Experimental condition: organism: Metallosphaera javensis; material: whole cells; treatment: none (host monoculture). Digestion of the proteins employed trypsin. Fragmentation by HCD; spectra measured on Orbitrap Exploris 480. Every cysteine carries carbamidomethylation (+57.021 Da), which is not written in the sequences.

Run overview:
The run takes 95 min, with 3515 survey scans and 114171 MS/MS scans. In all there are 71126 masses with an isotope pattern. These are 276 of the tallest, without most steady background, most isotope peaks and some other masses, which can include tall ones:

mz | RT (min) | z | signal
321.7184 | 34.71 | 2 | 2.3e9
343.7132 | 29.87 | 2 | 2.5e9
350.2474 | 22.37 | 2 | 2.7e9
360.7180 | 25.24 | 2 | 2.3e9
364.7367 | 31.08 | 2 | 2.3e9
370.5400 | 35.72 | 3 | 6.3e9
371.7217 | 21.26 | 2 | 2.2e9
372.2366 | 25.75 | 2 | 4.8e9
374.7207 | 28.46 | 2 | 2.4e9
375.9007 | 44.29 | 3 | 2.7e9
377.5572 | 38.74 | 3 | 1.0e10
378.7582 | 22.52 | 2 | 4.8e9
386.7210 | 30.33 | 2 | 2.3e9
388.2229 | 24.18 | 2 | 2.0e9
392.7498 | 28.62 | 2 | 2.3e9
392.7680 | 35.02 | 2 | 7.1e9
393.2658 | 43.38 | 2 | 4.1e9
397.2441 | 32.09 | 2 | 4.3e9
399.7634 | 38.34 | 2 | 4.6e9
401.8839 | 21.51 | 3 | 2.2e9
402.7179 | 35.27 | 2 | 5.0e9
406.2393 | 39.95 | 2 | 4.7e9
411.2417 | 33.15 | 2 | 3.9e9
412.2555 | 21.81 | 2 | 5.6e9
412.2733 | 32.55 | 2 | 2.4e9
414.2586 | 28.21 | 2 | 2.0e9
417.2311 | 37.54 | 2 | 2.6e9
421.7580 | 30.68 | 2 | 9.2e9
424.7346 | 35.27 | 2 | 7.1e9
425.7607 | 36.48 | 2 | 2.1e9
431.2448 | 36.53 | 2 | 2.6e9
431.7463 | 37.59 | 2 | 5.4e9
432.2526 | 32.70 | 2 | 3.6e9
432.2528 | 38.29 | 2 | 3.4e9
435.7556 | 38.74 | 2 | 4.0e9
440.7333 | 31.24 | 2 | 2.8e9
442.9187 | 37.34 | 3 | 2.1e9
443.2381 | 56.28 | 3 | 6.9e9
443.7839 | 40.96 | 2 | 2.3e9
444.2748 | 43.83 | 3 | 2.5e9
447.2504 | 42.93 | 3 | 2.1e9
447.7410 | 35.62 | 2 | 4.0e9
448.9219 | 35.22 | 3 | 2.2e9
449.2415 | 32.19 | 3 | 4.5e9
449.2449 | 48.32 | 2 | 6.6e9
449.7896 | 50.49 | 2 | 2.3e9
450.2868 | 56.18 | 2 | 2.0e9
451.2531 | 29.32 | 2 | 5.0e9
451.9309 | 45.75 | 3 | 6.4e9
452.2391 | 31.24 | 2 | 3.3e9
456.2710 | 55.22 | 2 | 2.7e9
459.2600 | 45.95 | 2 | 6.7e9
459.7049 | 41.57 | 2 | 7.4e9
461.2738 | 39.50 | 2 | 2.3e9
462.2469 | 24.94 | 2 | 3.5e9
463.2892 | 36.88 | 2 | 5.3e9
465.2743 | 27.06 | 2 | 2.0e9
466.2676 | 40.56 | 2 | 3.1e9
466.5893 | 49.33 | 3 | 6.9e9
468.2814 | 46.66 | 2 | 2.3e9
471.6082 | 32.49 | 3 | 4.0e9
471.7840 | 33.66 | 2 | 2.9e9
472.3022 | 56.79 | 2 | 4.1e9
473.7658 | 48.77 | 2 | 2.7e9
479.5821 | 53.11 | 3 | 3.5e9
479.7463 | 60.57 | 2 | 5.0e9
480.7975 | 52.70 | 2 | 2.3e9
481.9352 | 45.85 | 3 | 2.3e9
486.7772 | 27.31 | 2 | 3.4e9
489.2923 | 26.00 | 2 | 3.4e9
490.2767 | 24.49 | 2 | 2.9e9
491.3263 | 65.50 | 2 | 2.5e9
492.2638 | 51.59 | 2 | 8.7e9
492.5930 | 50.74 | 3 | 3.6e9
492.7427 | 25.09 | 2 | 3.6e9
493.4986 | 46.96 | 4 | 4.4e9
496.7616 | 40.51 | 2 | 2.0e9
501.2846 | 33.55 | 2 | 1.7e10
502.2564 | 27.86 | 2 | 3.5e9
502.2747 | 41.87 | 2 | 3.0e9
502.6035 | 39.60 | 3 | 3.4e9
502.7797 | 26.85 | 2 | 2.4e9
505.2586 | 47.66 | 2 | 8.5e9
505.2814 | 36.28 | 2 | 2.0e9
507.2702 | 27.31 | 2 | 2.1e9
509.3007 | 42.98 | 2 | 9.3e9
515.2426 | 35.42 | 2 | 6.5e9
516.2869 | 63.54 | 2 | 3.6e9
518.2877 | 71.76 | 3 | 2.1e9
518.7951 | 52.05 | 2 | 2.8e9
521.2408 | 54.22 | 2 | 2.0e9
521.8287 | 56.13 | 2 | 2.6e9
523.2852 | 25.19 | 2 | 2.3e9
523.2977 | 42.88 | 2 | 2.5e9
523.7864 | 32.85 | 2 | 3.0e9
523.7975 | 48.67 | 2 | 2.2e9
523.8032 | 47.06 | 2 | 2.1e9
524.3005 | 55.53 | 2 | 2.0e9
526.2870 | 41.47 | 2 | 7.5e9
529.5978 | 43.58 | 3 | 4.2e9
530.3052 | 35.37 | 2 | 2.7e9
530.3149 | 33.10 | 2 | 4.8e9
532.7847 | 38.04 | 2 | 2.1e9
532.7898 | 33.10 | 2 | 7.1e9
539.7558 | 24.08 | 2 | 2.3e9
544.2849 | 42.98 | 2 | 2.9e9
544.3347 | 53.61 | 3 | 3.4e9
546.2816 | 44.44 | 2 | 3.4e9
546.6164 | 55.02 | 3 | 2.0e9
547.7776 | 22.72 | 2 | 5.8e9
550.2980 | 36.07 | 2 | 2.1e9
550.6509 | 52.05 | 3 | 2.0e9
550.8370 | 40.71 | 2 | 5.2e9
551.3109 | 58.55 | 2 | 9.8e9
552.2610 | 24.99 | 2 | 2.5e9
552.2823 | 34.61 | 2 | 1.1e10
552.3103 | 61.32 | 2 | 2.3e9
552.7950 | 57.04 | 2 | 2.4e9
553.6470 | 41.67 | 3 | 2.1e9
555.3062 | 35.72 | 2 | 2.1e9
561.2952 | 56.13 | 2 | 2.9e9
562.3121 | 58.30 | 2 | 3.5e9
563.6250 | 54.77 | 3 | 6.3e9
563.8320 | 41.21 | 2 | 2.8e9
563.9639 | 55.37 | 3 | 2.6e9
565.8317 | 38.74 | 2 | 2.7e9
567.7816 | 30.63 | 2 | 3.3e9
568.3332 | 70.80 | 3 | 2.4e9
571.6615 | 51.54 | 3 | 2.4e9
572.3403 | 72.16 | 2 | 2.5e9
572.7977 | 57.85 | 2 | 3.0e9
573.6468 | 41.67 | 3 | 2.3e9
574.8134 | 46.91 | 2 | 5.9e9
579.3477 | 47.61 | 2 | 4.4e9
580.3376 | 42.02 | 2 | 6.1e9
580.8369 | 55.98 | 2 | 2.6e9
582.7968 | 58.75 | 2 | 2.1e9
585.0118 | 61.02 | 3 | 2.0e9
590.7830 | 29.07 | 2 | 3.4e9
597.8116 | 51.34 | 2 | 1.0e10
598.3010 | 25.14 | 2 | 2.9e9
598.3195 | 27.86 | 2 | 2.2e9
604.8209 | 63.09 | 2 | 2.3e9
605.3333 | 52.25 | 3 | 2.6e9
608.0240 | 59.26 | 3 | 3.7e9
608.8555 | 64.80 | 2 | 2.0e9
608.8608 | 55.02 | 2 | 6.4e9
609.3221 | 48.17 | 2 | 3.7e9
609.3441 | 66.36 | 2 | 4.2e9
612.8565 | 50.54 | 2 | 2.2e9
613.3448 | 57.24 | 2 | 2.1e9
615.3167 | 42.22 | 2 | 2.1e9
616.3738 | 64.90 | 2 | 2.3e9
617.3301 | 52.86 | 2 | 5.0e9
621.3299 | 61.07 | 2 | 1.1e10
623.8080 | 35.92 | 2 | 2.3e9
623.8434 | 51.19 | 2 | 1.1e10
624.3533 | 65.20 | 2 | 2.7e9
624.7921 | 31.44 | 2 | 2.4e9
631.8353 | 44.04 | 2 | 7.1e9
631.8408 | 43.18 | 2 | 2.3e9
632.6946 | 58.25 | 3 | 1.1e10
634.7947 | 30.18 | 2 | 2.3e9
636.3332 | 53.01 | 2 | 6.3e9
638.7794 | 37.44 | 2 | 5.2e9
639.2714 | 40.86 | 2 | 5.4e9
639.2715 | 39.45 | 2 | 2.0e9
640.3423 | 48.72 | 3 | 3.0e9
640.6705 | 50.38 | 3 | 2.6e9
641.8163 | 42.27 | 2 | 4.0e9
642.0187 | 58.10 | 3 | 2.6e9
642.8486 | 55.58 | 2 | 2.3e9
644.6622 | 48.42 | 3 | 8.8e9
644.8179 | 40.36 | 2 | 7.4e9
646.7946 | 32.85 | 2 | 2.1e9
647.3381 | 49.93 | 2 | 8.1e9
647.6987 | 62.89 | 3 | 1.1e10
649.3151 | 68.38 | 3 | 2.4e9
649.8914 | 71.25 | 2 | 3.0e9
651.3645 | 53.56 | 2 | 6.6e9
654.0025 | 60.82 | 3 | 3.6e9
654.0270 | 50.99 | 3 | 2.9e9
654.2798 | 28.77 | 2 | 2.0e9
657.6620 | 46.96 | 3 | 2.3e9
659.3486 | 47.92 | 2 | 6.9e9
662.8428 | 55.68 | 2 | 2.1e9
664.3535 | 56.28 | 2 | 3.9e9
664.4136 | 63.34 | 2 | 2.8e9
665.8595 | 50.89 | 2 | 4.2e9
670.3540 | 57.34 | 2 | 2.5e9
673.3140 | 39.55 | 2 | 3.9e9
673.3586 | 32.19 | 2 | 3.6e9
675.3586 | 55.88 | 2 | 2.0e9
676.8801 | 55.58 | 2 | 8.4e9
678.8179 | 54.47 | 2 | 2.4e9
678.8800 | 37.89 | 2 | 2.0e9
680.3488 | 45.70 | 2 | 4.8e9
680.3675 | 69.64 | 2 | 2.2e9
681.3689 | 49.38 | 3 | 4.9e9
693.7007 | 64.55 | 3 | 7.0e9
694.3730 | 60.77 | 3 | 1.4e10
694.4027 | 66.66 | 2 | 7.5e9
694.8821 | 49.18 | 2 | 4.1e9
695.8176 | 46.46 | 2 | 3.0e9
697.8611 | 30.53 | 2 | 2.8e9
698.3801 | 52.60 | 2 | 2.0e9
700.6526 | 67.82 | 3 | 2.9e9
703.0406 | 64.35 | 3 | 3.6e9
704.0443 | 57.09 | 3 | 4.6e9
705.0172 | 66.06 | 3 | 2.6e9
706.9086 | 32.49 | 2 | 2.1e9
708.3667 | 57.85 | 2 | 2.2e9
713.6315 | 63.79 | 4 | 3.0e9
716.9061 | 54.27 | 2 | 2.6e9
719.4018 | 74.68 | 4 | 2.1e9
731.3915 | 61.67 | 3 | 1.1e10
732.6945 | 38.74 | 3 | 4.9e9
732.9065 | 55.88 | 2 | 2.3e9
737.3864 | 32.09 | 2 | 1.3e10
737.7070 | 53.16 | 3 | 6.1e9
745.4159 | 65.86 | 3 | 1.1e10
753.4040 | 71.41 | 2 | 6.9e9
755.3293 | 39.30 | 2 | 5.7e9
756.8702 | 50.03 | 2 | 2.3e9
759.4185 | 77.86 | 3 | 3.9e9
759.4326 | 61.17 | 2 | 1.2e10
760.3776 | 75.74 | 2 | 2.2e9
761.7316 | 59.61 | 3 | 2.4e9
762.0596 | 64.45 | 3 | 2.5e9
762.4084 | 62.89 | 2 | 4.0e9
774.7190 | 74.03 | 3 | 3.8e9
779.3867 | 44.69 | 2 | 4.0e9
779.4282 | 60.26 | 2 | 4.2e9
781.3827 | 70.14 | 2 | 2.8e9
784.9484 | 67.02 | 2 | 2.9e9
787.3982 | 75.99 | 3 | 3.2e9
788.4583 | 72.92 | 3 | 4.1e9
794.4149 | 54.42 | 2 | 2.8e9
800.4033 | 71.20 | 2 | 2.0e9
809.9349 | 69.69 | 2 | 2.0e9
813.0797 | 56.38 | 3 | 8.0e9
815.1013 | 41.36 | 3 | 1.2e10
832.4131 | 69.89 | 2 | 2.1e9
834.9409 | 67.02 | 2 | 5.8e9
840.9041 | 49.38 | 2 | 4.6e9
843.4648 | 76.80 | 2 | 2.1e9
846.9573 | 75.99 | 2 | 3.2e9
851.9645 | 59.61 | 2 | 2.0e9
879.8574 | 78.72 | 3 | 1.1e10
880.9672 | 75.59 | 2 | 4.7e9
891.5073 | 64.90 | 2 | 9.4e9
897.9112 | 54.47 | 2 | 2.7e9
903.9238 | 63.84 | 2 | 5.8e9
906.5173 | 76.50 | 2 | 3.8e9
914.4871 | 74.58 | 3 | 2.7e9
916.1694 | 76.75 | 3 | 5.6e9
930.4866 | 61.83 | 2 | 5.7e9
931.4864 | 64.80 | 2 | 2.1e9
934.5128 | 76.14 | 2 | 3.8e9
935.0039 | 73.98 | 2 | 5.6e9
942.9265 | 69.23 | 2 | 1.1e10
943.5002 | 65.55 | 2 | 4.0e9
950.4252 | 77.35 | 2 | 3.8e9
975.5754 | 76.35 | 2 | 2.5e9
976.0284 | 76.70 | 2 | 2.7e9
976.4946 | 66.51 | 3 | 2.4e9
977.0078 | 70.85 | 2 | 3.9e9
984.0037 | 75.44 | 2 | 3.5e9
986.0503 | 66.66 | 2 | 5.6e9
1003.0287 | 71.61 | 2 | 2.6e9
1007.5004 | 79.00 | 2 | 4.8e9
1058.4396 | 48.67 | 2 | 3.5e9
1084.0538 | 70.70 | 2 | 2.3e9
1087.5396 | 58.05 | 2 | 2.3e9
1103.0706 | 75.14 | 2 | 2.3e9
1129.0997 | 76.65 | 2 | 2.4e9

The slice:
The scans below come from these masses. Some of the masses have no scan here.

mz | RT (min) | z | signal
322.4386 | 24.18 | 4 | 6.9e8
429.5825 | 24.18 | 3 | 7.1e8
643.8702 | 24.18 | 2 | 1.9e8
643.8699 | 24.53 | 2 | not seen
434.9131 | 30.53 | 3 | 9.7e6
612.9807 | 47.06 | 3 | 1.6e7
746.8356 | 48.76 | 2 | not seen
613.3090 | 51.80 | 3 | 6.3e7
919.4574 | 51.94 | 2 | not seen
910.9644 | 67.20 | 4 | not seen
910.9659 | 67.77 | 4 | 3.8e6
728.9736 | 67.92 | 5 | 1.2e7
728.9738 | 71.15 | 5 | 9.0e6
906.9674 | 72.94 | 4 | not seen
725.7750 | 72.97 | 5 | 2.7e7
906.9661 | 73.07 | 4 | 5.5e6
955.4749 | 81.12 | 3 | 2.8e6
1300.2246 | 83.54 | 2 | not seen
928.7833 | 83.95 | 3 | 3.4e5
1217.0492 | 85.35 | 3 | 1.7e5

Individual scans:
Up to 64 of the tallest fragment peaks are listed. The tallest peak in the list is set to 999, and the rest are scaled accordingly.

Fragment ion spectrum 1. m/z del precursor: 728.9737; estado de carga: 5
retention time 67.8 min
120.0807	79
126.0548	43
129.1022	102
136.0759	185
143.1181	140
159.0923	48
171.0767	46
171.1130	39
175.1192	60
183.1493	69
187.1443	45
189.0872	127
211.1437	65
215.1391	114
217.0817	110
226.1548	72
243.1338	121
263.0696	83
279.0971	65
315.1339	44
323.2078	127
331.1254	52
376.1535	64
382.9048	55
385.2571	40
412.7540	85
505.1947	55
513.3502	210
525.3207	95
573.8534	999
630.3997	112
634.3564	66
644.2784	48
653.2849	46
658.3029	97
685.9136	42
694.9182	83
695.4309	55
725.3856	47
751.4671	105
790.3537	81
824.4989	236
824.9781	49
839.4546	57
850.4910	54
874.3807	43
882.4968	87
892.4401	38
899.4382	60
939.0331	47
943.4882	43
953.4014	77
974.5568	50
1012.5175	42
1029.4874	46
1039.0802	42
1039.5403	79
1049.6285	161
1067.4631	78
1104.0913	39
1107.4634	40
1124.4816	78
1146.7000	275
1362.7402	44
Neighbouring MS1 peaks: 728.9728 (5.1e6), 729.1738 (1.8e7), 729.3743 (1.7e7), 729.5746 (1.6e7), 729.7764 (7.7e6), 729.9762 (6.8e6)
Candidates, best first: {"SENMK(me)WYNGPTLEEALDM(ox)LEIPPKPVDKPLR": "85%", "other": "15%"}
Labelled peaks:
| m/z | ion |
|---|---|
| 136.0759 | imm(Y) |
| 159.0923 | imm(W) |
| 175.1192 | y1+ |
| 183.1493 | int(IP-CO) |
| 187.1443 | int(TL-CO) |
| 189.0872 | a2+ |
| 211.1437 | int(IP) |
| 215.1391 | int(TL) |
| 217.0817 | b2+ |
| 226.1548 | int(PK) |
| 243.1338 | int(LE) |
| 263.0696 | int(DM(ox)) |
| 323.2078 | int(PPK) |
| 331.1254 | b3+ |
| 376.1535 | int(LDM(ox)) |
| 382.9048 | y10+++ |
| 385.2571 | y3+ |
| 412.7540 | y7++ |
| 505.1947 | int(DM(ox)LE) |
| 513.3502 | y4+ |
| 525.3207 | y9++ |
| 573.8534 | y10++ |
| 630.3997 | y11++ |
| 634.3564 | int(PPKPVD) |
| 653.2849 | b11-NH3++ |
| 685.9136 | y12-H2O++ |
| 694.9182 | y12++ |
| 751.4671 | y13++ |
| 790.3537 | b6+ |
| 824.4989 | y7+ |
| 824.9781 | y14++ |
| 850.4910 | y15-CH4SO++ |
| 874.3807 | b15-NH3++ |
| 882.4968 | y15++ |
| 939.0331 | y16++ |
| 974.5568 | y17++ |
| 1039.0802 | y18++ |
| 1067.4631 | b8+ |
| 1107.4634 | b9-NH3+ |
| 1124.4816 | b9+ |
| 1146.7000 | y10+ |

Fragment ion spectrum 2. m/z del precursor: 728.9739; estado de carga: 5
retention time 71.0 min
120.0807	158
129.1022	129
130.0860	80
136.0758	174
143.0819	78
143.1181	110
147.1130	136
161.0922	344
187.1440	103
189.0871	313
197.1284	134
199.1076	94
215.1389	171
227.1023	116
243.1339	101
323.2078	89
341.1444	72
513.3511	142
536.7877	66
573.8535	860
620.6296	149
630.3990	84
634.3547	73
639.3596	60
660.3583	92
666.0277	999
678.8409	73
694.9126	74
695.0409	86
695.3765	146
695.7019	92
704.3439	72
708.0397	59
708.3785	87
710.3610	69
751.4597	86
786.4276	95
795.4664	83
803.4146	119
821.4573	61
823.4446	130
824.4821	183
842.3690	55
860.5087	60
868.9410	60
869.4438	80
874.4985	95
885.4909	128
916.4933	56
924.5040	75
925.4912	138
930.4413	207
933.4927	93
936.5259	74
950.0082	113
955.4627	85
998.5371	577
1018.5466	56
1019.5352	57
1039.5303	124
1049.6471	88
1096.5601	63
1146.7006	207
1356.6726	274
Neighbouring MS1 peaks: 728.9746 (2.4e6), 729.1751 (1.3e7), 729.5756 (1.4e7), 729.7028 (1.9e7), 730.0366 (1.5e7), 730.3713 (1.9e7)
Candidates, best first: unidentified

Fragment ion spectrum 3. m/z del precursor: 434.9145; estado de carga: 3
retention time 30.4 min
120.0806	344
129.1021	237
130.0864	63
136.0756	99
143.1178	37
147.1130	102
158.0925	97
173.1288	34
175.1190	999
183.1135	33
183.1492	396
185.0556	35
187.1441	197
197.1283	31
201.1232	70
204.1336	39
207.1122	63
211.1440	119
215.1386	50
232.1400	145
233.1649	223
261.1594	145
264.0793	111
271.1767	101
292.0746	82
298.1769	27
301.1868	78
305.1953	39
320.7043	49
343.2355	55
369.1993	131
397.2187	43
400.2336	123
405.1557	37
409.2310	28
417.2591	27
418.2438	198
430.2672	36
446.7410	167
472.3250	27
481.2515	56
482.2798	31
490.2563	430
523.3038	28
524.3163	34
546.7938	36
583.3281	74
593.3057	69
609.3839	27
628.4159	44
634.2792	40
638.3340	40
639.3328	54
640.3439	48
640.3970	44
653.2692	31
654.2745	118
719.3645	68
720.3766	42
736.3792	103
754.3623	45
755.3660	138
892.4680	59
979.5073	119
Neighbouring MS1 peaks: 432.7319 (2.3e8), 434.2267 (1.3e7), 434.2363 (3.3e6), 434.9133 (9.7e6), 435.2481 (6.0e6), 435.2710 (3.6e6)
Candidates, best first: {"LPISGVH(ox)TLHGR": "75%", "other": "25%"}
Labelled peaks:
| m/z | ion |
|---|---|
| 158.0925 | y1-NH3+ |
| 173.1288 | int(IS-CO) |
| 175.1190 | y1+ |
| 183.1135 | int(IS-H2O) |
| 183.1492 | a2+ |
| 187.1441 | int(TL-CO) |
| 197.1283 | int(TL-H2O) |
| 201.1232 | int(IS) |
| 211.1440 | b2+ |
| 215.1386 | int(TL) |
| 232.1400 | y2+ |
| 298.1769 | int(PIS) |
| 369.1993 | y3+ |
| 397.2187 | y11+++ |
| 446.7410 | y8++ |
| 481.2515 | y9-H2O++ |
| 482.2798 | y4+ |
| 490.2563 | y9++ |
| 546.7938 | y10++ |
| 583.3281 | y5+ |
| 719.3645 | y6-NH3+ |
| 736.3792 | y6+ |
| 892.4680 | y8+ |
| 979.5073 | y9+ |

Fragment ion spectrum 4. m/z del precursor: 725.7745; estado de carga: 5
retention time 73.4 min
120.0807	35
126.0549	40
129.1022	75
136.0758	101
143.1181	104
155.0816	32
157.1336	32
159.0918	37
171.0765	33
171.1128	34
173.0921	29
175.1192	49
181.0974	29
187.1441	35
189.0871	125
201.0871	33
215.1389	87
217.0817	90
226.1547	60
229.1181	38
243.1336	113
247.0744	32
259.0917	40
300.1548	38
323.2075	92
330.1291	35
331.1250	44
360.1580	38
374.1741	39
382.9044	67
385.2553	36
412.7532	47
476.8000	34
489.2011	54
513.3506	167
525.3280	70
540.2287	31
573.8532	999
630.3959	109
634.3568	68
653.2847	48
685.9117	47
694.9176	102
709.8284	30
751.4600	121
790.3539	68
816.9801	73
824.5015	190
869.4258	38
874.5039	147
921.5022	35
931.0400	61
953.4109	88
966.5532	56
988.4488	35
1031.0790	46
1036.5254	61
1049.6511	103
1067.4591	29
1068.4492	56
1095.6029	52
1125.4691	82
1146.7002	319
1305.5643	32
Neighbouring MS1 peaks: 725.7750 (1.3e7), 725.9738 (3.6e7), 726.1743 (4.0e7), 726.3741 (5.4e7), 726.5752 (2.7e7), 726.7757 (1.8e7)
Relative to scan 1, the neutral mass is about 16.00 Da lighter. The peaks in common include scan 1's y7++, y9++, y10+, y10++, y10+++, y11++, y12++ and y13++. Shifted by that mass, divided by the ion's charge: scan 1's y14++ to 816.9801, y16++ to 931.0400, y17++ to 966.5532, y18++ to 1031.0790.
Candidates, best first: {"SENMK(me)WYNGPTLEEALDMLEIPPKPVDKPLR": "85%", "other": "15%"}
Labelled peaks:
| m/z | ion |
|---|---|
| 136.0758 | imm(Y) |
| 155.0816 | int(GP) |
| 159.0918 | imm(W) |
| 173.0921 | int(EA-CO) |
| 175.1192 | y1+ |
| 187.1441 | int(TL-CO) |
| 189.0871 | a2+ |
| 201.0871 | int(EA) |
| 215.1389 | int(TL) |
| 217.0817 | b2+ |
| 226.1547 | int(PK) |
| 229.1181 | int(LD) |
| 243.1336 | int(LE) |
| 247.0744 | int(DM) |
| 259.0917 | int(EE) |
| 300.1548 | int(ALD) |
| 323.2075 | int(PPK) |
| 330.1291 | int(EEA) |
| 331.1250 | b3+ |
| 360.1580 | int(LDM) |
| 374.1741 | int(MLE) |
| 382.9044 | y10+++ |
| 385.2553 | y3+ |
| 412.7532 | y7++ |
| 476.8000 | y8++ |
| 489.2011 | int(DMLE) |
| 513.3506 | y4+ |
| 525.3280 | y9++ |
| 573.8532 | y10++ |
| 630.3959 | y11++ |
| 634.3568 | int(PPKPVD) |
| 653.2847 | b11-NH3++ |
| 685.9117 | y12-H2O++ |
| 694.9176 | y12++ |
| 709.8284 | b12-NH3++ |
| 751.4600 | y13++ |
| 790.3539 | b6+ |
| 816.9801 | y14++ |
| 824.5015 | y7+ |
| 931.0400 | y16++ |
| 953.4109 | b7+ |
| 966.5532 | y17++ |
| 988.4488 | b17-NH3++ |
| 1031.0790 | y18++ |
| 1049.6511 | y9+ |
| 1067.4591 | b8+ |
| 1095.6029 | y19++ |
| 1146.7002 | y10+ |
| 1305.5643 | b11-NH3+ |

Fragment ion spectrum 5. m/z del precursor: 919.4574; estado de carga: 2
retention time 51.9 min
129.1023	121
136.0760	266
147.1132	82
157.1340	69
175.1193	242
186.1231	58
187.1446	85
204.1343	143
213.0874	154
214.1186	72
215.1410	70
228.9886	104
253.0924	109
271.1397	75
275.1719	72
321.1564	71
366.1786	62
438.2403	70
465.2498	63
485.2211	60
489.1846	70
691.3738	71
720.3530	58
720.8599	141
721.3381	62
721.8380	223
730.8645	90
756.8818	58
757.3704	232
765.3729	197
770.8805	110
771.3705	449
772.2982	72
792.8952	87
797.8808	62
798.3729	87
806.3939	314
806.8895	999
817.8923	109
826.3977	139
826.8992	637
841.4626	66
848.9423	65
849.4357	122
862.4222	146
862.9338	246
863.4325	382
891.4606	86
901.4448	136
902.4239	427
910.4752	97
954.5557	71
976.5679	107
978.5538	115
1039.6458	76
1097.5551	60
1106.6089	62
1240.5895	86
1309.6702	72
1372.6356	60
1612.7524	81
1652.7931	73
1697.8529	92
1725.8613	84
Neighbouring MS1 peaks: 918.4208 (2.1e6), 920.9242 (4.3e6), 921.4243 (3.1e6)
Candidates, best first: {"TIYPEHGFGN(deam)GILYAGK": "70%", "other": "30%"}
Labelled peaks:
| m/z | ion |
|---|---|
| 129.1023 | y1-H2O+ |
| 136.0760 | imm(Y) |
| 147.1132 | y1+ |
| 186.1231 | y2-H2O+ |
| 187.1446 | a2+ |
| 204.1343 | y2+ |
| 215.1410 | b2+ |
| 275.1719 | y3+ |
| 438.2403 | y4+ |
| 730.8645 | y14++ |
| 798.3729 | b7+ |
| 817.8923 | b15++ |
| 1097.5551 | y11+ |

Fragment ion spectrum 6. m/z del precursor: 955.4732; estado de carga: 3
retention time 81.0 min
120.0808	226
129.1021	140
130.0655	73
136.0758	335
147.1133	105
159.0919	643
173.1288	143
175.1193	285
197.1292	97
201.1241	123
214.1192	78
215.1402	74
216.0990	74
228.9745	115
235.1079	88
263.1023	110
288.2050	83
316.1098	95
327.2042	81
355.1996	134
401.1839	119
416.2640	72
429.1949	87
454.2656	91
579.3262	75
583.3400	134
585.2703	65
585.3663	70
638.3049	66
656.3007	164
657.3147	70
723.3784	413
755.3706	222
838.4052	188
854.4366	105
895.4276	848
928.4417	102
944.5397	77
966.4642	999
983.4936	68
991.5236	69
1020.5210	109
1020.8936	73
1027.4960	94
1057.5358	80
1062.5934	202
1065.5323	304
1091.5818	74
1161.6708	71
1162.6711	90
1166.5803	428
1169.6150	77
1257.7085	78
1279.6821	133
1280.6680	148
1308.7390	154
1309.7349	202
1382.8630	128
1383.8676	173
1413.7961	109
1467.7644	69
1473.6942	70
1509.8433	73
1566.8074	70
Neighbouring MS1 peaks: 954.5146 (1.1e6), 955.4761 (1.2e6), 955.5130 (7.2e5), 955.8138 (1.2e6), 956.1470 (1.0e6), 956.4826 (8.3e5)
Candidates, best first: no reliable match

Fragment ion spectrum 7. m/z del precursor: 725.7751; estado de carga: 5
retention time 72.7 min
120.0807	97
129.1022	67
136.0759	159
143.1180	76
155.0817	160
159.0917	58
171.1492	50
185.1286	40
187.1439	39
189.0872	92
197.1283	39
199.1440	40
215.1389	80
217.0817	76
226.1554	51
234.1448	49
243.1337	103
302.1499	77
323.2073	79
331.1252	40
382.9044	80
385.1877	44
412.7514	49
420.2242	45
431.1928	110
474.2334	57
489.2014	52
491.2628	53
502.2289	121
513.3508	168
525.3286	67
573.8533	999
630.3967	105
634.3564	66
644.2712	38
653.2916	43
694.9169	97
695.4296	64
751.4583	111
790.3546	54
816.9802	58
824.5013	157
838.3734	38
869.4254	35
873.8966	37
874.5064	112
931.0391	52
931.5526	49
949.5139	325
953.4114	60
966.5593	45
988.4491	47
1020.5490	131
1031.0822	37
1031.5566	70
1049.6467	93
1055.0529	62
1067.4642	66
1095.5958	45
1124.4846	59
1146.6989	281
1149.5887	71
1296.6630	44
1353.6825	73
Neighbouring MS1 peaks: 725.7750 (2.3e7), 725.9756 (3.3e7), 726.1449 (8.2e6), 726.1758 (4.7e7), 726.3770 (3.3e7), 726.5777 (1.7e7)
Same precursor as scan 4. The peaks in common include that scan's y11++, y12++, y13++, y14++, y16++, y17++, y18++ and y19++.
Candidates, best first: {"SENMK(me)WYNGPTLEEALDMLEIPPKPVDKPLR": "85%", "other": "15%"}
Labelled peaks:
| m/z | ion |
|---|---|
| 136.0759 | imm(Y) |
| 155.0817 | int(GP) |
| 159.0917 | imm(W) |
| 185.1286 | int(AL) |
| 187.1439 | int(TL-CO) |
| 189.0872 | a2+ |
| 197.1283 | int(PV) |
| 215.1389 | int(TL) |
| 217.0817 | b2+ |
| 226.1554 | int(PK) |
| 243.1337 | int(LE) |
| 323.2073 | int(PPK) |
| 331.1252 | b3+ |
| 382.9044 | y10+++ |
| 412.7514 | y7++ |
| 431.1928 | int(ALDM) |
| 489.2014 | int(DMLE) |
| 513.3508 | y4+ |
| 525.3286 | y9++ |
| 573.8533 | y10++ |
| 630.3967 | y11++ |
| 634.3564 | int(PPKPVD) |
| 694.9169 | y12++ |
| 751.4583 | y13++ |
| 790.3546 | b6+ |
| 816.9802 | y14++ |
| 824.5013 | y7+ |
| 838.3734 | b14-H2O++ |
| 873.8966 | b15-H2O++ |
| 931.0391 | y16++ |
| 953.4114 | b7+ |
| 966.5593 | y17++ |
| 988.4491 | b17-NH3++ |
| 1031.0822 | y18++ |
| 1049.6467 | y9+ |
| 1067.4642 | b8+ |
| 1095.5958 | y19++ |
| 1124.4846 | b9+ |
| 1146.6989 | y10+ |

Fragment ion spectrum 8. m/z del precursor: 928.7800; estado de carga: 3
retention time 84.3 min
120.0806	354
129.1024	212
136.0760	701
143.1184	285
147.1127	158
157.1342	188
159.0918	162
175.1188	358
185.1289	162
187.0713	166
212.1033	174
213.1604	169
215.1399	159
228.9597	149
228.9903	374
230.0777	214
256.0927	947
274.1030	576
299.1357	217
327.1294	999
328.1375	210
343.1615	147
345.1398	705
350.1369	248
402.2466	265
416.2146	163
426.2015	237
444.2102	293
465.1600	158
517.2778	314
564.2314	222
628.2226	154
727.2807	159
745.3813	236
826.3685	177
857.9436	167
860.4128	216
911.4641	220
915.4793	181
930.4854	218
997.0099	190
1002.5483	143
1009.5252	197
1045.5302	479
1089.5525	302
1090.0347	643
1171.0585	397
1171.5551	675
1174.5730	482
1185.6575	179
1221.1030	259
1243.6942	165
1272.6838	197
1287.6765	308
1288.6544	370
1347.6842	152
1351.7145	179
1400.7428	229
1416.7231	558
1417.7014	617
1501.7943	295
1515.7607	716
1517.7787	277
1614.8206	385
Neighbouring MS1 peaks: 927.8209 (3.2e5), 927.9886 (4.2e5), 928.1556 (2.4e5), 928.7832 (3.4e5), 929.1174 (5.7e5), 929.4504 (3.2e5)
Candidates, best first: {"DGTAVYGEYDVVVEIEGKDLDDINR": "99%"}
Labelled peaks:
| m/z | ion |
|---|---|
| 136.0760 | imm(Y) |
| 175.1188 | y1+ |
| 187.0713 | int(GE) |
| 256.0927 | b3-H2O+ |
| 274.1030 | b3+ |
| 327.1294 | b4-H2O+ |
| 343.1615 | int(DIN) |
| 345.1398 | b4+ |
| 350.1369 | int(YGE) |
| 402.2466 | y3+ |
| 416.2146 | a5+ |
| 426.2015 | b5-H2O+ |
| 444.2102 | b5+ |
| 465.1600 | int(GEYD) |
| 517.2778 | y4+ |
| 745.3813 | y6+ |
| 860.4128 | y7+ |
| 1045.5302 | y9+ |
| 1089.5525 | y19++ |
| 1171.0585 | y20++ |
| 1171.5551 | y20++ 13C |
| 1174.5730 | y10+ |
| 1287.6765 | y11+ |
| 1416.7231 | y12+ |
| 1515.7607 | y13+ |
| 1614.8206 | y14+ |

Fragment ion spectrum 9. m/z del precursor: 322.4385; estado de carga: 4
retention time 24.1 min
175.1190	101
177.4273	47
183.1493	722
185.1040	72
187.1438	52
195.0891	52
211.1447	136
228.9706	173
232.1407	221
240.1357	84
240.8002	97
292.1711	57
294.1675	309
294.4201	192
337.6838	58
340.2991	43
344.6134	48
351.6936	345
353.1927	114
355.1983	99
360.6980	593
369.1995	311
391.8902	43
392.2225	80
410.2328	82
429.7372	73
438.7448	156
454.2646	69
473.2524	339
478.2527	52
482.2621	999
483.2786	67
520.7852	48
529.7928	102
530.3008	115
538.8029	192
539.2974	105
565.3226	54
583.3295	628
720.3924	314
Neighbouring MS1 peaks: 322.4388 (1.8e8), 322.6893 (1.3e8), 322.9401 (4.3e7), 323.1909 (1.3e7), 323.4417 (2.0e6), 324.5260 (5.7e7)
Candidates, best first: {"LPISGVHTLHGR": "99%"}
Labelled peaks:
| m/z | ion |
|---|---|
| 175.1190 | y1+ |
| 183.1493 | a2+ |
| 185.1040 | y3++ |
| 195.0891 | int(HG) |
| 211.1447 | b2+ |
| 232.1407 | y2+ |
| 240.8002 | y6+++ |
| 292.1711 | y5++ |
| 294.1675 | y11++++ |
| 294.4201 | y11++++ 13C |
| 351.6936 | y6-H2O++ |
| 355.1983 | int(PISG) |
| 360.6980 | y6++ |
| 369.1995 | y3+ |
| 391.8902 | y11+++ |
| 410.2328 | y7++ |
| 429.7372 | y8-H2O++ |
| 438.7448 | y8++ |
| 454.2646 | int(PISGV) |
| 473.2524 | y9-H2O++ |
| 482.2621 | y9++ |
| 529.7928 | y10-H2O++ |
| 538.8029 | y10++ |
| 565.3226 | y5-H2O+ |
| 583.3295 | y5+ |
| 720.3924 | y6+ |

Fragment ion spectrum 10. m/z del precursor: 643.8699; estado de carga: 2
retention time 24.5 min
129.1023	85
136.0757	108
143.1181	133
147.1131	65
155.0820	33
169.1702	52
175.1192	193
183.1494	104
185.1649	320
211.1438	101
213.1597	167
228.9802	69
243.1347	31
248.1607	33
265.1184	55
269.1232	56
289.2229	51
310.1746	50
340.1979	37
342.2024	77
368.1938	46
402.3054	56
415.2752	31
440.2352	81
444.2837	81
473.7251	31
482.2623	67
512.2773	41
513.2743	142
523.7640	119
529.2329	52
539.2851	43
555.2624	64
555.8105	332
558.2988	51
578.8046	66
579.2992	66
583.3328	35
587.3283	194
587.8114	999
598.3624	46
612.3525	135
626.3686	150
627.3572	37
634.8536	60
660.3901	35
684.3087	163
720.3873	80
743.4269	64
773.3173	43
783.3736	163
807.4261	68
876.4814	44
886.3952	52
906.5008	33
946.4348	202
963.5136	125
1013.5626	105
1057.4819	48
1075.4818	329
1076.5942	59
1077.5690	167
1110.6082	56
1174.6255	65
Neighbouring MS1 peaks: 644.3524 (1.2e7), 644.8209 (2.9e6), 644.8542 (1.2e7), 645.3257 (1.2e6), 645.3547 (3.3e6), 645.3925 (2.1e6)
The same neutral mass as scan 9, in a different charge state and at about the same time. Shared peaks include that scan's b2+, y1+, y5+, y6+ and y9++.
Candidates, best first: {"LPISGVHTLHGR": "99%"}
Labelled peaks:
| m/z | ion |
|---|---|
| 175.1192 | y1+ |
| 183.1494 | a2+ |
| 211.1438 | b2+ |
| 482.2623 | y9++ |
| 583.3328 | y5+ |
| 587.3283 | y11++ |
| 720.3873 | y6+ |
| 876.4814 | y8+ |
| 963.5136 | y9+ |
| 1076.5942 | y10+ |

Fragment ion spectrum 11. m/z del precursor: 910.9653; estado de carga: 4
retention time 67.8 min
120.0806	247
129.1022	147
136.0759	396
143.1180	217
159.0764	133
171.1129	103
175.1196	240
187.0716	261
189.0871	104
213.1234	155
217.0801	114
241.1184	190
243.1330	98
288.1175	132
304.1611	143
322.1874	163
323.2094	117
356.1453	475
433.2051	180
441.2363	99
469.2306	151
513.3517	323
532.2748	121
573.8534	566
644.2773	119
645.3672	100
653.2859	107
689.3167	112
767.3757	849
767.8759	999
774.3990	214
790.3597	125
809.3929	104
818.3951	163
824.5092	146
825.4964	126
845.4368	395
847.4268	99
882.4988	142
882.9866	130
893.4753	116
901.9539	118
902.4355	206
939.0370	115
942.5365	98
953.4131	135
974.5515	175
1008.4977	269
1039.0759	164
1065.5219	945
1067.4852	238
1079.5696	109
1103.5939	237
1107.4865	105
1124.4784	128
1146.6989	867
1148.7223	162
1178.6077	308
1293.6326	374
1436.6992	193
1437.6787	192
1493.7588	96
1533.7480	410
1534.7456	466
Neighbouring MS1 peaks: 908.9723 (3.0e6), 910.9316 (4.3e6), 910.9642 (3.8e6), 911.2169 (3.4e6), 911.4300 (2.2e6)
Candidates, best first: {"SENMK(me)WYNGPTLEEALDM(ox)LEIPPKPVDKPLR": "35%", "other": "65%"}
Labelled peaks:
| m/z | ion |
|---|---|
| 136.0759 | imm(Y) |
| 175.1196 | y1+ |
| 189.0871 | a2+ |
| 217.0801 | b2+ |
| 323.2094 | int(PPK) |
| 441.2363 | int(PTLE) |
| 513.3517 | y4+ |
| 573.8534 | y10++ |
| 653.2859 | b11-NH3++ |
| 790.3597 | b6+ |
| 824.5092 | y7+ |
| 882.4988 | y15++ |
| 939.0370 | y16++ |
| 953.4131 | b7+ |
| 974.5515 | y17++ |
| 1039.0759 | y18++ |
| 1103.5939 | y19++ |
| 1124.4784 | b9+ |
| 1146.6989 | y10+ |

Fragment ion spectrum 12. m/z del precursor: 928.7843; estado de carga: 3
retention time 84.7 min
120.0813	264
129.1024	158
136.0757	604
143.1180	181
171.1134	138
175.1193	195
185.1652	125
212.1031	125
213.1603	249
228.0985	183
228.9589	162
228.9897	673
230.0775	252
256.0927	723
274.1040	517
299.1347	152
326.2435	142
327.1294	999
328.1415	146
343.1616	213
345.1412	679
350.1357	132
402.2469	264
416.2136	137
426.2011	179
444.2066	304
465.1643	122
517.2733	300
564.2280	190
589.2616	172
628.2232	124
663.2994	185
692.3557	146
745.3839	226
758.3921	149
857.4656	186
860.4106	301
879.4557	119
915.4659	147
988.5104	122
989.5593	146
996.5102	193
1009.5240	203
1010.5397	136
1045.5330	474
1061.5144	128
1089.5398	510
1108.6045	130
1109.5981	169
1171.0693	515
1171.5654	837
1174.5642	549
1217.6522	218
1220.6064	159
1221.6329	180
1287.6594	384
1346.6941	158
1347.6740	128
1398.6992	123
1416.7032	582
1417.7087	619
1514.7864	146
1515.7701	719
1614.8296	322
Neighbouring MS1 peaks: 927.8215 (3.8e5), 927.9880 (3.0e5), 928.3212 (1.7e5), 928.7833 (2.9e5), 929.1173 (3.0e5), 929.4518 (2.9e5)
The same precursor as scan 8 and at about the same time. The peaks in common include that scan's y9+, y10+, y11+, y12+, y13+, y14+, y19++ and y20++.
Candidates, best first: {"DGTAVYGEYDVVVEIEGKDLDDINR": "90%"}
Labelled peaks:
| m/z | ion |
|---|---|
| 136.0757 | imm(Y) |
| 143.1180 | int(AV-CO) |
| 171.1134 | int(AV) |
| 175.1193 | y1+ |
| 256.0927 | b3-H2O+ |
| 274.1040 | b3+ |
| 327.1294 | b4-H2O+ |
| 343.1616 | int(DIN) |
| 345.1412 | b4+ |
| 350.1357 | int(YGE) |
| 402.2469 | y3+ |
| 416.2136 | a5+ |
| 426.2011 | b5-H2O+ |
| 444.2066 | b5+ |
| 465.1643 | int(GEYD) |
| 517.2733 | y4+ |
| 589.2616 | b6-H2O+ |
| 745.3839 | y6+ |
| 758.3921 | y13++ |
| 857.4656 | y15++ |
| 860.4106 | y7+ |
| 988.5104 | y8+ |
| 996.5102 | y17++ |
| 1045.5330 | y9+ |
| 1089.5398 | y19++ |
| 1171.0693 | y20++ |
| 1171.5654 | y20++ 13C |
| 1174.5642 | y10+ |
| 1220.6064 | y21++ |
| 1287.6594 | y11+ |
| 1398.6992 | y12-H2O+ |
| 1416.7032 | y12+ |
| 1417.7087 | y12+ 13C |
| 1515.7701 | y13+ |
| 1614.8296 | y14+ |

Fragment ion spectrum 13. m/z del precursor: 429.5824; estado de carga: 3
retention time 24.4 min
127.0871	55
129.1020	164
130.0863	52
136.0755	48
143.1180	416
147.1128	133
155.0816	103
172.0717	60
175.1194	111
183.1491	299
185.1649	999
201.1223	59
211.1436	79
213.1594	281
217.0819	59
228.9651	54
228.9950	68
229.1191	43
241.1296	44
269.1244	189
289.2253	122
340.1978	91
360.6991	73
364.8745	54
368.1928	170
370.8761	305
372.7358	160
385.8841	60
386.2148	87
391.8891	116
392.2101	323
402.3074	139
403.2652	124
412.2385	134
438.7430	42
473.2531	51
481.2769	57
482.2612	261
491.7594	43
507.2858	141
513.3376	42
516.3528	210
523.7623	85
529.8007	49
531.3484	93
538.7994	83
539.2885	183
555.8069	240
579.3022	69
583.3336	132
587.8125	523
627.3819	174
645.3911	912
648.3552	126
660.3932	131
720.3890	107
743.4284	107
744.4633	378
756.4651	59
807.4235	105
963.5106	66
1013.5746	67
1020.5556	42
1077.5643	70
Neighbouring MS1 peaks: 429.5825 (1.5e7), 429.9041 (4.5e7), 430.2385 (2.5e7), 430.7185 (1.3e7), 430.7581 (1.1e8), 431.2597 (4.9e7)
The same neutral mass as scan 10, in a different charge state and at about the same time. Shared peaks include that scan's b2+, y1+, y5+, y6+, y9+ and y9++.
Candidates, best first: {"LPISGVHTLHGR": "90%"}
Labelled peaks:
| m/z | ion |
|---|---|
| 175.1194 | y1+ |
| 183.1491 | a2+ |
| 211.1436 | b2+ |
| 360.6991 | y6++ |
| 391.8891 | y11+++ |
| 438.7430 | y8++ |
| 473.2531 | y9-H2O++ |
| 482.2612 | y9++ |
| 529.8007 | y10-H2O++ |
| 538.7994 | y10++ |
| 583.3336 | y5+ |
| 720.3890 | y6+ |
| 963.5106 | y9+ |

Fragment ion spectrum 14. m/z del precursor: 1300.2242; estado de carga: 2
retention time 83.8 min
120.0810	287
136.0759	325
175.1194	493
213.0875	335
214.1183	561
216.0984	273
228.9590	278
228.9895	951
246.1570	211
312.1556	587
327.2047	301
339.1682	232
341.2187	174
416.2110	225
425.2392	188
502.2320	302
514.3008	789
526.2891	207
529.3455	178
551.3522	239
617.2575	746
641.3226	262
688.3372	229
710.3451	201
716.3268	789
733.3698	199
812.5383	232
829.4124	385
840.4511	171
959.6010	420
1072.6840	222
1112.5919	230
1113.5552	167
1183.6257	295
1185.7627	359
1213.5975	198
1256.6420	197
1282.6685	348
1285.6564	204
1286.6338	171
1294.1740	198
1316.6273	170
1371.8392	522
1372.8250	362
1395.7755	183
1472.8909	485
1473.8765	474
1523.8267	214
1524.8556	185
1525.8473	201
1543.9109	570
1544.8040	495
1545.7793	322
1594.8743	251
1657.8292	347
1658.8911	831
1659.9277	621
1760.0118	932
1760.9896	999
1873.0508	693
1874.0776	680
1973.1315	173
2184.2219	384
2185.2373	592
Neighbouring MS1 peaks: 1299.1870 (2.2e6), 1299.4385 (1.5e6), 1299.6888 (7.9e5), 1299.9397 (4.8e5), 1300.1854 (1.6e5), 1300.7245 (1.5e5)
Candidates, best first: {"VTNTPDVLTDATADLIFGLLLAVAR": "99%"}
Labelled peaks:
| m/z | ion |
|---|---|
| 120.0810 | imm(F) |
| 175.1194 | y1+ |
| 246.1570 | y2+ |
| 312.1556 | int(PDV) |
| 416.2110 | b4+ |
| 425.2392 | int(PDVL) |
| 526.2891 | int(PDVLT) |
| 529.3455 | y5+ |
| 710.3451 | b7-NH3+ |
| 812.5383 | y8+ |
| 840.4511 | b8+ |
| 959.6010 | y9+ |
| 1072.6840 | y10+ |
| 1185.7627 | y11+ |
| 1371.8392 | y13+ |
| 1472.8909 | y14+ |
| 1543.9109 | y15+ |
| 1760.0118 | y17+ |
| 1873.0508 | y18+ |
| 2184.2219 | b21+ |
| 2185.2373 | b21+ 13C |

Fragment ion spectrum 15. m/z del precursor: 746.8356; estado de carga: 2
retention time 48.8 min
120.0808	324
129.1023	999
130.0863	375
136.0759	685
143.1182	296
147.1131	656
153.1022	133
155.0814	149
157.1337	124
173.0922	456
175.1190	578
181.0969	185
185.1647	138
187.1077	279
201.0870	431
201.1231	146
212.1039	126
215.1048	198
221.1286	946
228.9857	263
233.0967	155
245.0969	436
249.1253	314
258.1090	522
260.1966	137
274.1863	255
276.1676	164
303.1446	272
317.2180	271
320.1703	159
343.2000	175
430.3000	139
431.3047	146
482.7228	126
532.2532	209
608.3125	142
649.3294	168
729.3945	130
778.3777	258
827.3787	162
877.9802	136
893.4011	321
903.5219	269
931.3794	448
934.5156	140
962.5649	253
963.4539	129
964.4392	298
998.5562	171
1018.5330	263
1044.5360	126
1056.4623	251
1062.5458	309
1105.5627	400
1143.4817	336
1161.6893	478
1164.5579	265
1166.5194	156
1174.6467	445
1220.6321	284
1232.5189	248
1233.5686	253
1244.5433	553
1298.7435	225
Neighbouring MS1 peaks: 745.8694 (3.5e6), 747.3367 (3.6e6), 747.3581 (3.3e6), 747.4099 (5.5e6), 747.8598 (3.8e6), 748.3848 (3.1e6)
Candidates, best first: {"TFTSYDEMIETR": "99%"}
Labelled peaks:
| m/z | ion |
|---|---|
| 120.0808 | imm(F) |
| 136.0759 | imm(Y) |
| 175.1190 | y1+ |
| 221.1286 | a2+ |
| 249.1253 | b2+ |
| 276.1676 | y2+ |
| 649.3294 | y5+ |
| 778.3777 | y6+ |
| 893.4011 | y7+ |
| 1056.4623 | y8+ |
| 1143.4817 | y9+ |
| 1244.5433 | y10+ |

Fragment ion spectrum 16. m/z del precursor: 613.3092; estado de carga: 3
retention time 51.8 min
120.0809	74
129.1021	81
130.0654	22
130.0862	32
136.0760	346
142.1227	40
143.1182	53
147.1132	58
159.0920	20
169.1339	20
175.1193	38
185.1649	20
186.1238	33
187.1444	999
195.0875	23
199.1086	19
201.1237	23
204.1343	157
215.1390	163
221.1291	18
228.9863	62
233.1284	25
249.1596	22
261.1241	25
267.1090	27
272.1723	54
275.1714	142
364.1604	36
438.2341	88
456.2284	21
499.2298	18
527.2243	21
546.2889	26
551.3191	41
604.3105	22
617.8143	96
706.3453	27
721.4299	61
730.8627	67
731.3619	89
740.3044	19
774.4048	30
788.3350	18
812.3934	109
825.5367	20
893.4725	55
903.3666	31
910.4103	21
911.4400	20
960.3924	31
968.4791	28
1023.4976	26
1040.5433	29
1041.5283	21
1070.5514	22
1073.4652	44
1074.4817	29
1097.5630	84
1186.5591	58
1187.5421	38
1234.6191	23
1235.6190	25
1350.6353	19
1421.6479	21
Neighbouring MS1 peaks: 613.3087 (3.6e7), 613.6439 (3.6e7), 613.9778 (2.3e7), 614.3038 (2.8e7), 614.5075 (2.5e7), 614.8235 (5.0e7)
Candidates, best first: {"TIYPEHGFGN(deam)GILYAGK": "98%"}
Labelled peaks:
| m/z | ion |
|---|---|
| 120.0809 | imm(F) |
| 129.1021 | y1-H2O+ |
| 130.0862 | y1-NH3+ |
| 136.0760 | imm(Y) |
| 147.1132 | y1+ |
| 186.1238 | y2-H2O+ |
| 187.1444 | a2+ |
| 195.0875 | int(HG) |
| 204.1343 | y2+ |
| 215.1390 | b2+ |
| 233.1284 | int(YP-CO) |
| 261.1241 | int(YP) |
| 267.1090 | int(EH) |
| 275.1714 | y3+ |
| 364.1604 | int(PEH) |
| 438.2341 | y4+ |
| 527.2243 | int(YPEH) |
| 551.3191 | y5+ |
| 617.8143 | y12++ |
| 721.4299 | y7+ |
| 730.8627 | y14++ |
| 731.3619 | y14++ 13C |
| 812.3934 | y15++ |
| 893.4725 | y9+ |
| 1040.5433 | y10+ |
| 1097.5630 | y11+ |
| 1234.6191 | y12+ |
| 1235.6190 | y12+ 13C |

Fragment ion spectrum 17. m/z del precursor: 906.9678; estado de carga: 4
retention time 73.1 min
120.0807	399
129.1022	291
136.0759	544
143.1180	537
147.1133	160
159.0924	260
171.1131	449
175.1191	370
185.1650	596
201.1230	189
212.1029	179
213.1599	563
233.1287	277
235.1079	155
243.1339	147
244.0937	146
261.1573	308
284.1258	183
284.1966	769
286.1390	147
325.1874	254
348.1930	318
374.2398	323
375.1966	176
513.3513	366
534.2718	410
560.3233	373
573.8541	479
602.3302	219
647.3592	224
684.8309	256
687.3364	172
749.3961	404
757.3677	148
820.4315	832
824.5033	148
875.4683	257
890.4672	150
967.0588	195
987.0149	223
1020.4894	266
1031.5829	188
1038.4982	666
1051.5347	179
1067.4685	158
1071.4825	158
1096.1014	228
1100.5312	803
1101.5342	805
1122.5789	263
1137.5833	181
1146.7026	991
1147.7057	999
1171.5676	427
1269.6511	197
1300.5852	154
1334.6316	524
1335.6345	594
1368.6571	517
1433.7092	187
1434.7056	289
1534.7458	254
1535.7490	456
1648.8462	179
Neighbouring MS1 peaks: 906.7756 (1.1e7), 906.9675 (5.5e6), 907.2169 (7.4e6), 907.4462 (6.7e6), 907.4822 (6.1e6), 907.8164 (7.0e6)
Candidates, best first: {"SENMK(me)WYNGPTLEEALDMLEIPPKPVDKPLR": "20%", "SE(me)NMKWYNGPTLEEALDMLEIPPKPVDKPLR": "5%", "other": "75%"}
Labelled peaks (first sequence):
| m/z | ion |
|---|---|
| 136.0759 | imm(Y) |
| 159.0924 | imm(W) |
| 175.1191 | y1+ |
| 513.3513 | y4+ |
| 573.8541 | y10++ |
| 824.5033 | y7+ |
| 1067.4685 | b8+ |
| 1146.7026 | y10+ |
| 1147.7057 | y10+ 13C |

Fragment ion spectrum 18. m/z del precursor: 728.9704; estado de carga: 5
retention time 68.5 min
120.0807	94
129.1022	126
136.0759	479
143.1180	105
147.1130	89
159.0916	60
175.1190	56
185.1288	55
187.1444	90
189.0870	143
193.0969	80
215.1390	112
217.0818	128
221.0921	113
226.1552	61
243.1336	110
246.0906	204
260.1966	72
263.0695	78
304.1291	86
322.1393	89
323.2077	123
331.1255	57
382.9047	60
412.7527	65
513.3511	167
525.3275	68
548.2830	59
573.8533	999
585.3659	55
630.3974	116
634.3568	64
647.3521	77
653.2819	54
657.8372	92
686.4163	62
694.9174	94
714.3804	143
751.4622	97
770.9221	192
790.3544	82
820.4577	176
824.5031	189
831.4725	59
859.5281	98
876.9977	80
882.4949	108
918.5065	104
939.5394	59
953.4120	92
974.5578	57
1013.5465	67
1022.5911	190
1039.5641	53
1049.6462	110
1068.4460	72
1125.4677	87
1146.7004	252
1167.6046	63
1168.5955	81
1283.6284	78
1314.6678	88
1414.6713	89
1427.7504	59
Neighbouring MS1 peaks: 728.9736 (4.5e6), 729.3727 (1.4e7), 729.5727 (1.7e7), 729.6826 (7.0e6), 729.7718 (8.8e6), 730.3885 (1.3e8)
Candidates, best first: {"SENMK(me)WYNGPTLEEALDM(ox)LEIPPKPVDKPLR": "35%", "other": "65%"}
Labelled peaks:
| m/z | ion |
|---|---|
| 136.0759 | imm(Y) |
| 159.0916 | imm(W) |
| 175.1190 | y1+ |
| 185.1288 | int(AL) |
| 187.1444 | int(TL-CO) |
| 189.0870 | a2+ |
| 215.1390 | int(TL) |
| 217.0818 | b2+ |
| 226.1552 | int(PK) |
| 243.1336 | int(LE) |
| 246.0906 | int(NM) |
| 263.0695 | int(DM(ox)) |
| 323.2077 | int(PPK) |
| 331.1255 | b3+ |
| 382.9047 | y10+++ |
| 412.7527 | y7++ |
| 513.3511 | y4+ |
| 525.3275 | y9++ |
| 573.8533 | y10++ |
| 630.3974 | y11++ |
| 634.3568 | int(PPKPVD) |
| 653.2819 | b11-NH3++ |
| 694.9174 | y12++ |
| 751.4622 | y13++ |
| 790.3544 | b6+ |
| 824.5031 | y7+ |
| 882.4949 | y15++ |
| 953.4120 | b7+ |
| 974.5578 | y17++ |
| 1049.6462 | y9+ |
| 1146.7004 | y10+ |

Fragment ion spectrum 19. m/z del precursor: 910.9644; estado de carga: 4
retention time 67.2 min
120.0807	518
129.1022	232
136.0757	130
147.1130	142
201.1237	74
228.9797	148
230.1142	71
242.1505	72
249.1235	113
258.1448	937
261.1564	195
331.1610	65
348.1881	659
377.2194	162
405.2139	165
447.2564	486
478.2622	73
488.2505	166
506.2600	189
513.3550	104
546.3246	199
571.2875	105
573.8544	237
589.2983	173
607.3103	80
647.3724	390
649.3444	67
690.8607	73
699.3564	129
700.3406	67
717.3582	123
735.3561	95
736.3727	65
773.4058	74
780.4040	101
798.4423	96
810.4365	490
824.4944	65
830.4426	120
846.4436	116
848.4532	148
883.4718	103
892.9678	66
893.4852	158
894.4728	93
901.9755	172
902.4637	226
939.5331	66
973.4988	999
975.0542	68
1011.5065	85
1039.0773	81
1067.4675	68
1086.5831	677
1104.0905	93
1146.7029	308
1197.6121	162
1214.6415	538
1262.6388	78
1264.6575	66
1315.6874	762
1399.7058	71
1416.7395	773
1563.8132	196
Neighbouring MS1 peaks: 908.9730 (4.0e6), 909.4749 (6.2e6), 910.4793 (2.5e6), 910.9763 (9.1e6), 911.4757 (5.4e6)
Candidates, best first: {"SENMK(me)WYNGPTLEEALDM(ox)LEIPPKPVDKPLR": "25%", "SE(me)NMKWYNGPTLEEALDM(ox)LEIPPKPVDKPLR": "10%", "other": "65%"}
Labelled peaks (first sequence):
| m/z | ion |
|---|---|
| 136.0757 | imm(Y) |
| 513.3550 | y4+ |
| 573.8544 | y10++ |
| 824.4944 | y7+ |
| 1039.0773 | y18++ |
| 1067.4675 | b8+ |
| 1146.7029 | y10+ |

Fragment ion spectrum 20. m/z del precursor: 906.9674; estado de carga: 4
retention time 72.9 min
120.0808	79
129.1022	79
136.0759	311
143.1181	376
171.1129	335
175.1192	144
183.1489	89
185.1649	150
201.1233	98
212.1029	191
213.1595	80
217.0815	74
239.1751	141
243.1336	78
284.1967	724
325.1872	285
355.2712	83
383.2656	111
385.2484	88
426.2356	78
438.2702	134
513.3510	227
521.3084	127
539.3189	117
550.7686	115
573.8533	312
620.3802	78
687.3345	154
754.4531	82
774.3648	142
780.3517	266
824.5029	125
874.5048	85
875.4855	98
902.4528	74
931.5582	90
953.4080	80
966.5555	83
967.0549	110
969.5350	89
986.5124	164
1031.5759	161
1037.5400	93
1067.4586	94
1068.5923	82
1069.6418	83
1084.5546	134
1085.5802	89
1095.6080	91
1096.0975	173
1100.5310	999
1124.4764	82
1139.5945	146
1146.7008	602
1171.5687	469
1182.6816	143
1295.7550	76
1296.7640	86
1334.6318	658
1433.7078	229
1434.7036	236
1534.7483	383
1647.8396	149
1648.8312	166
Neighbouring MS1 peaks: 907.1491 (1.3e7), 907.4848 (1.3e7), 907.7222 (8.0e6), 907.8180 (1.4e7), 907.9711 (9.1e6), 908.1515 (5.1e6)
Candidates, best first: {"SENMK(me)WYNGPTLEEALDMLEIPPKPVDKPLR": "35%", "other": "65%"}
Labelled peaks:
| m/z | ion |
|---|---|
| 136.0759 | imm(Y) |
| 175.1192 | y1+ |
| 217.0815 | b2+ |
| 385.2484 | y3+ |
| 513.3510 | y4+ |
| 573.8533 | y10++ |
| 824.5029 | y7+ |
| 874.5048 | y15++ |
| 902.4528 | prec-H2O++++ |
| 953.4080 | b7+ |
| 966.5555 | y17++ |
| 967.0549 | y17++ 13C |
| 1067.4586 | b8+ |
| 1095.6080 | y19++ |
| 1124.4764 | b9+ |
| 1146.7008 | y10+ |
| 1647.8396 | y28++ |

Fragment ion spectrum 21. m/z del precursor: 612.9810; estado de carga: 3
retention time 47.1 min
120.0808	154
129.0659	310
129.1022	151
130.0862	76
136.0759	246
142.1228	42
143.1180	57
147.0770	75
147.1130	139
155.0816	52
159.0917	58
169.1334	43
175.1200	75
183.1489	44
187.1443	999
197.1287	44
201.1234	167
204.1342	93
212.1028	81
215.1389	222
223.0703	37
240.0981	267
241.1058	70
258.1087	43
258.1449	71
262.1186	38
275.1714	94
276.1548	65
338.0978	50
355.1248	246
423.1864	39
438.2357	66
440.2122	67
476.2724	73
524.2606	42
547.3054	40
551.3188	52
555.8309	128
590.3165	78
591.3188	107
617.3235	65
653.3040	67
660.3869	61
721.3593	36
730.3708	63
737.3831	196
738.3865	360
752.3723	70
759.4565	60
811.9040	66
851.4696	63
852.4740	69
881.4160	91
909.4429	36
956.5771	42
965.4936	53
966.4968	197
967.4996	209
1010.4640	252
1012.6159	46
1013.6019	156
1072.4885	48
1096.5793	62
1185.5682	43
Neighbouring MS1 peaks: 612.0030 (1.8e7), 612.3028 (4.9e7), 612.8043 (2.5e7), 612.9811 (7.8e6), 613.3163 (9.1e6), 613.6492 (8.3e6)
Against scan 16, this peptide measures about 0.98 Da lighter. Shared peaks include scan 16's b2+, y1+, y2+, y3+, y4+ and y5+. Shifted by that mass, divided by the ion's charge: scan 16's y11+ to 1096.5793, y12++ to 617.3235, y14++ to 730.3708, y15++ to 811.9040.
Candidates, best first: {"TIYPEHGFGNGILYAGK": "99%"}
Labelled peaks:
| m/z | ion |
|---|---|
| 120.0808 | imm(F) |
| 129.1022 | y1-H2O+ |
| 130.0862 | y1-NH3+ |
| 136.0759 | imm(Y) |
| 147.1130 | y1+ |
| 187.1443 | a2+ |
| 197.1287 | b2-H2O+ |
| 204.1342 | y2+ |
| 215.1389 | b2+ |
| 258.1449 | y3-NH3+ |
| 262.1186 | int(GFG) |
| 275.1714 | y3+ |
| 438.2357 | y4+ |
| 551.3188 | y5+ |
| 617.3235 | y12++ |
| 721.3593 | y14-H2O++ |
| 730.3708 | y14++ |
| 811.9040 | y15++ |
| 1096.5793 | y11+ |

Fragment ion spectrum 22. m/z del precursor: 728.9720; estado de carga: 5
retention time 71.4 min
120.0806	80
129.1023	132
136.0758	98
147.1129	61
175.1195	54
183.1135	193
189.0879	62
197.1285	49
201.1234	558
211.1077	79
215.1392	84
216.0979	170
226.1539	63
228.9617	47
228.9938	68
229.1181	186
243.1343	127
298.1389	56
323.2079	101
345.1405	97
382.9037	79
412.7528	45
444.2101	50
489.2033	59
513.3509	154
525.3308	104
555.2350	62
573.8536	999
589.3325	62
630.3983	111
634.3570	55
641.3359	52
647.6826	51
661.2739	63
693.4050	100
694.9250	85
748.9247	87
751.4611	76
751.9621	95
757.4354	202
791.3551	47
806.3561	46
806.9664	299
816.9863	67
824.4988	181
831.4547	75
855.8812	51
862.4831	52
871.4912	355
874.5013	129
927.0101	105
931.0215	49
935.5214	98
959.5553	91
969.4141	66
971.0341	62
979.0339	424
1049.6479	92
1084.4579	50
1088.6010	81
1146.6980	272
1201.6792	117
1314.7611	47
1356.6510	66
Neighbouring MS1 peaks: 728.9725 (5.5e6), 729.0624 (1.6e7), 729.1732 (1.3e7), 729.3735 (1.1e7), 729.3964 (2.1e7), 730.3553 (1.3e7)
Candidates, best first: {"SE(me)NM(ox)KWYNGPTLEEALDMLEIPPKPVDKPLR": "20%", "SE(me)NMKW(ox)YNGPTLEEALDMLEIPPKPVDKPLR": "10%", "SENM(ox)K(me)WYNGPTLEEALDMLEIPPKPVDKPLR": "5%", "other": "65%"}
Labelled peaks (first sequence):
| m/z | ion |
|---|---|
| 136.0758 | imm(Y) |
| 175.1195 | y1+ |
| 323.2079 | int(PPK) |
| 345.1405 | b3+ |
| 382.9037 | y10+++ |
| 412.7528 | y7++ |
| 489.2033 | int(DMLE) |
| 513.3509 | y4+ |
| 525.3308 | y9++ |
| 573.8536 | y10++ |
| 630.3983 | y11++ |
| 634.3570 | int(PPKPVD) |
| 661.2739 | b11-NH3++ |
| 694.9250 | y12++ |
| 751.4611 | y13++ |
| 751.9621 | y13++ 13C |
| 806.3561 | b6+ |
| 816.9863 | y14++ |
| 824.4988 | y7+ |
| 874.5013 | y15++ |
| 931.0215 | y16++ |
| 969.4141 | b7+ |
| 1049.6479 | y9+ |
| 1146.6980 | y10+ |

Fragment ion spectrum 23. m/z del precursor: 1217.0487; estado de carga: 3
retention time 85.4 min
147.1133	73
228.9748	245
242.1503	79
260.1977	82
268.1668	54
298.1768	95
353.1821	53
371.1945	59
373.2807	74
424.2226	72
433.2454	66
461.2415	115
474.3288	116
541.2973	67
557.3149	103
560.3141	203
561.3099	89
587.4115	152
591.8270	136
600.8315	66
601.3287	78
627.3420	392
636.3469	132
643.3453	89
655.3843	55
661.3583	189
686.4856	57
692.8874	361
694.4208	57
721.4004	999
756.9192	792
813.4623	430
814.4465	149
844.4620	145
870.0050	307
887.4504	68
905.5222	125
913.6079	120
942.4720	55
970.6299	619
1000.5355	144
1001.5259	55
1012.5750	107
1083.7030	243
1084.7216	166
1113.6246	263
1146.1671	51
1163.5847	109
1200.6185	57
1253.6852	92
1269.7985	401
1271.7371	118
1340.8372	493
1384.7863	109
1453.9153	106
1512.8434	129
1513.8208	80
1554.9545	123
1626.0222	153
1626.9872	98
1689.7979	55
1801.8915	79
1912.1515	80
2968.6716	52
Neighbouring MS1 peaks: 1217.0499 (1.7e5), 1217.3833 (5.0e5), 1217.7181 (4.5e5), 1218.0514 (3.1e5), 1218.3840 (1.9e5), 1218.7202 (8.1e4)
Candidates, best first: unknown

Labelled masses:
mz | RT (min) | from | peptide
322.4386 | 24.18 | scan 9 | LPISGVHTLHGR
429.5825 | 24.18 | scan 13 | LPISGVHTLHGR
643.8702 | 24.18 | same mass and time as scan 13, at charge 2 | LPISGVHTLHGR
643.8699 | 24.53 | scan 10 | LPISGVHTLHGR
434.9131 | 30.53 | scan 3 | LPISGVH(ox)TLHGR (uncertain)
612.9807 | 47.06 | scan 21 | TIYPEHGFGNGILYAGK
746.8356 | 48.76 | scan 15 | TFTSYDEMIETR
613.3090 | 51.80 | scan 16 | TIYPEHGFGN(deam)GILYAGK
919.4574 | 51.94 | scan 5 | TIYPEHGFGN(deam)GILYAGK (uncertain)
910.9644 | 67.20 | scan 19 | SENMK(me)WYNGPTLEEALDM(ox)LEIPPKPVDKPLR (only a guess)
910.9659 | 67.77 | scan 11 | SENMK(me)WYNGPTLEEALDM(ox)LEIPPKPVDKPLR (only a guess)
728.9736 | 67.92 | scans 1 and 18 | SENMK(me)WYNGPTLEEALDM(ox)LEIPPKPVDKPLR
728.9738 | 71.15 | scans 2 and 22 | SE(me)NM(ox)KWYNGPTLEEALDMLEIPPKPVDKPLR (only a guess)
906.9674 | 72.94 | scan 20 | SENMK(me)WYNGPTLEEALDMLEIPPKPVDKPLR (only a guess)
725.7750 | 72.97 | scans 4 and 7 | SENMK(me)WYNGPTLEEALDMLEIPPKPVDKPLR
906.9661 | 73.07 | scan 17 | SENMK(me)WYNGPTLEEALDMLEIPPKPVDKPLR (only a guess)
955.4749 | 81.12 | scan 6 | unlabelled
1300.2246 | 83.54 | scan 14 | VTNTPDVLTDATADLIFGLLLAVAR
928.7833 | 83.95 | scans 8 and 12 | DGTAVYGEYDVVVEIEGKDLDDINR
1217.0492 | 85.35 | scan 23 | unlabelled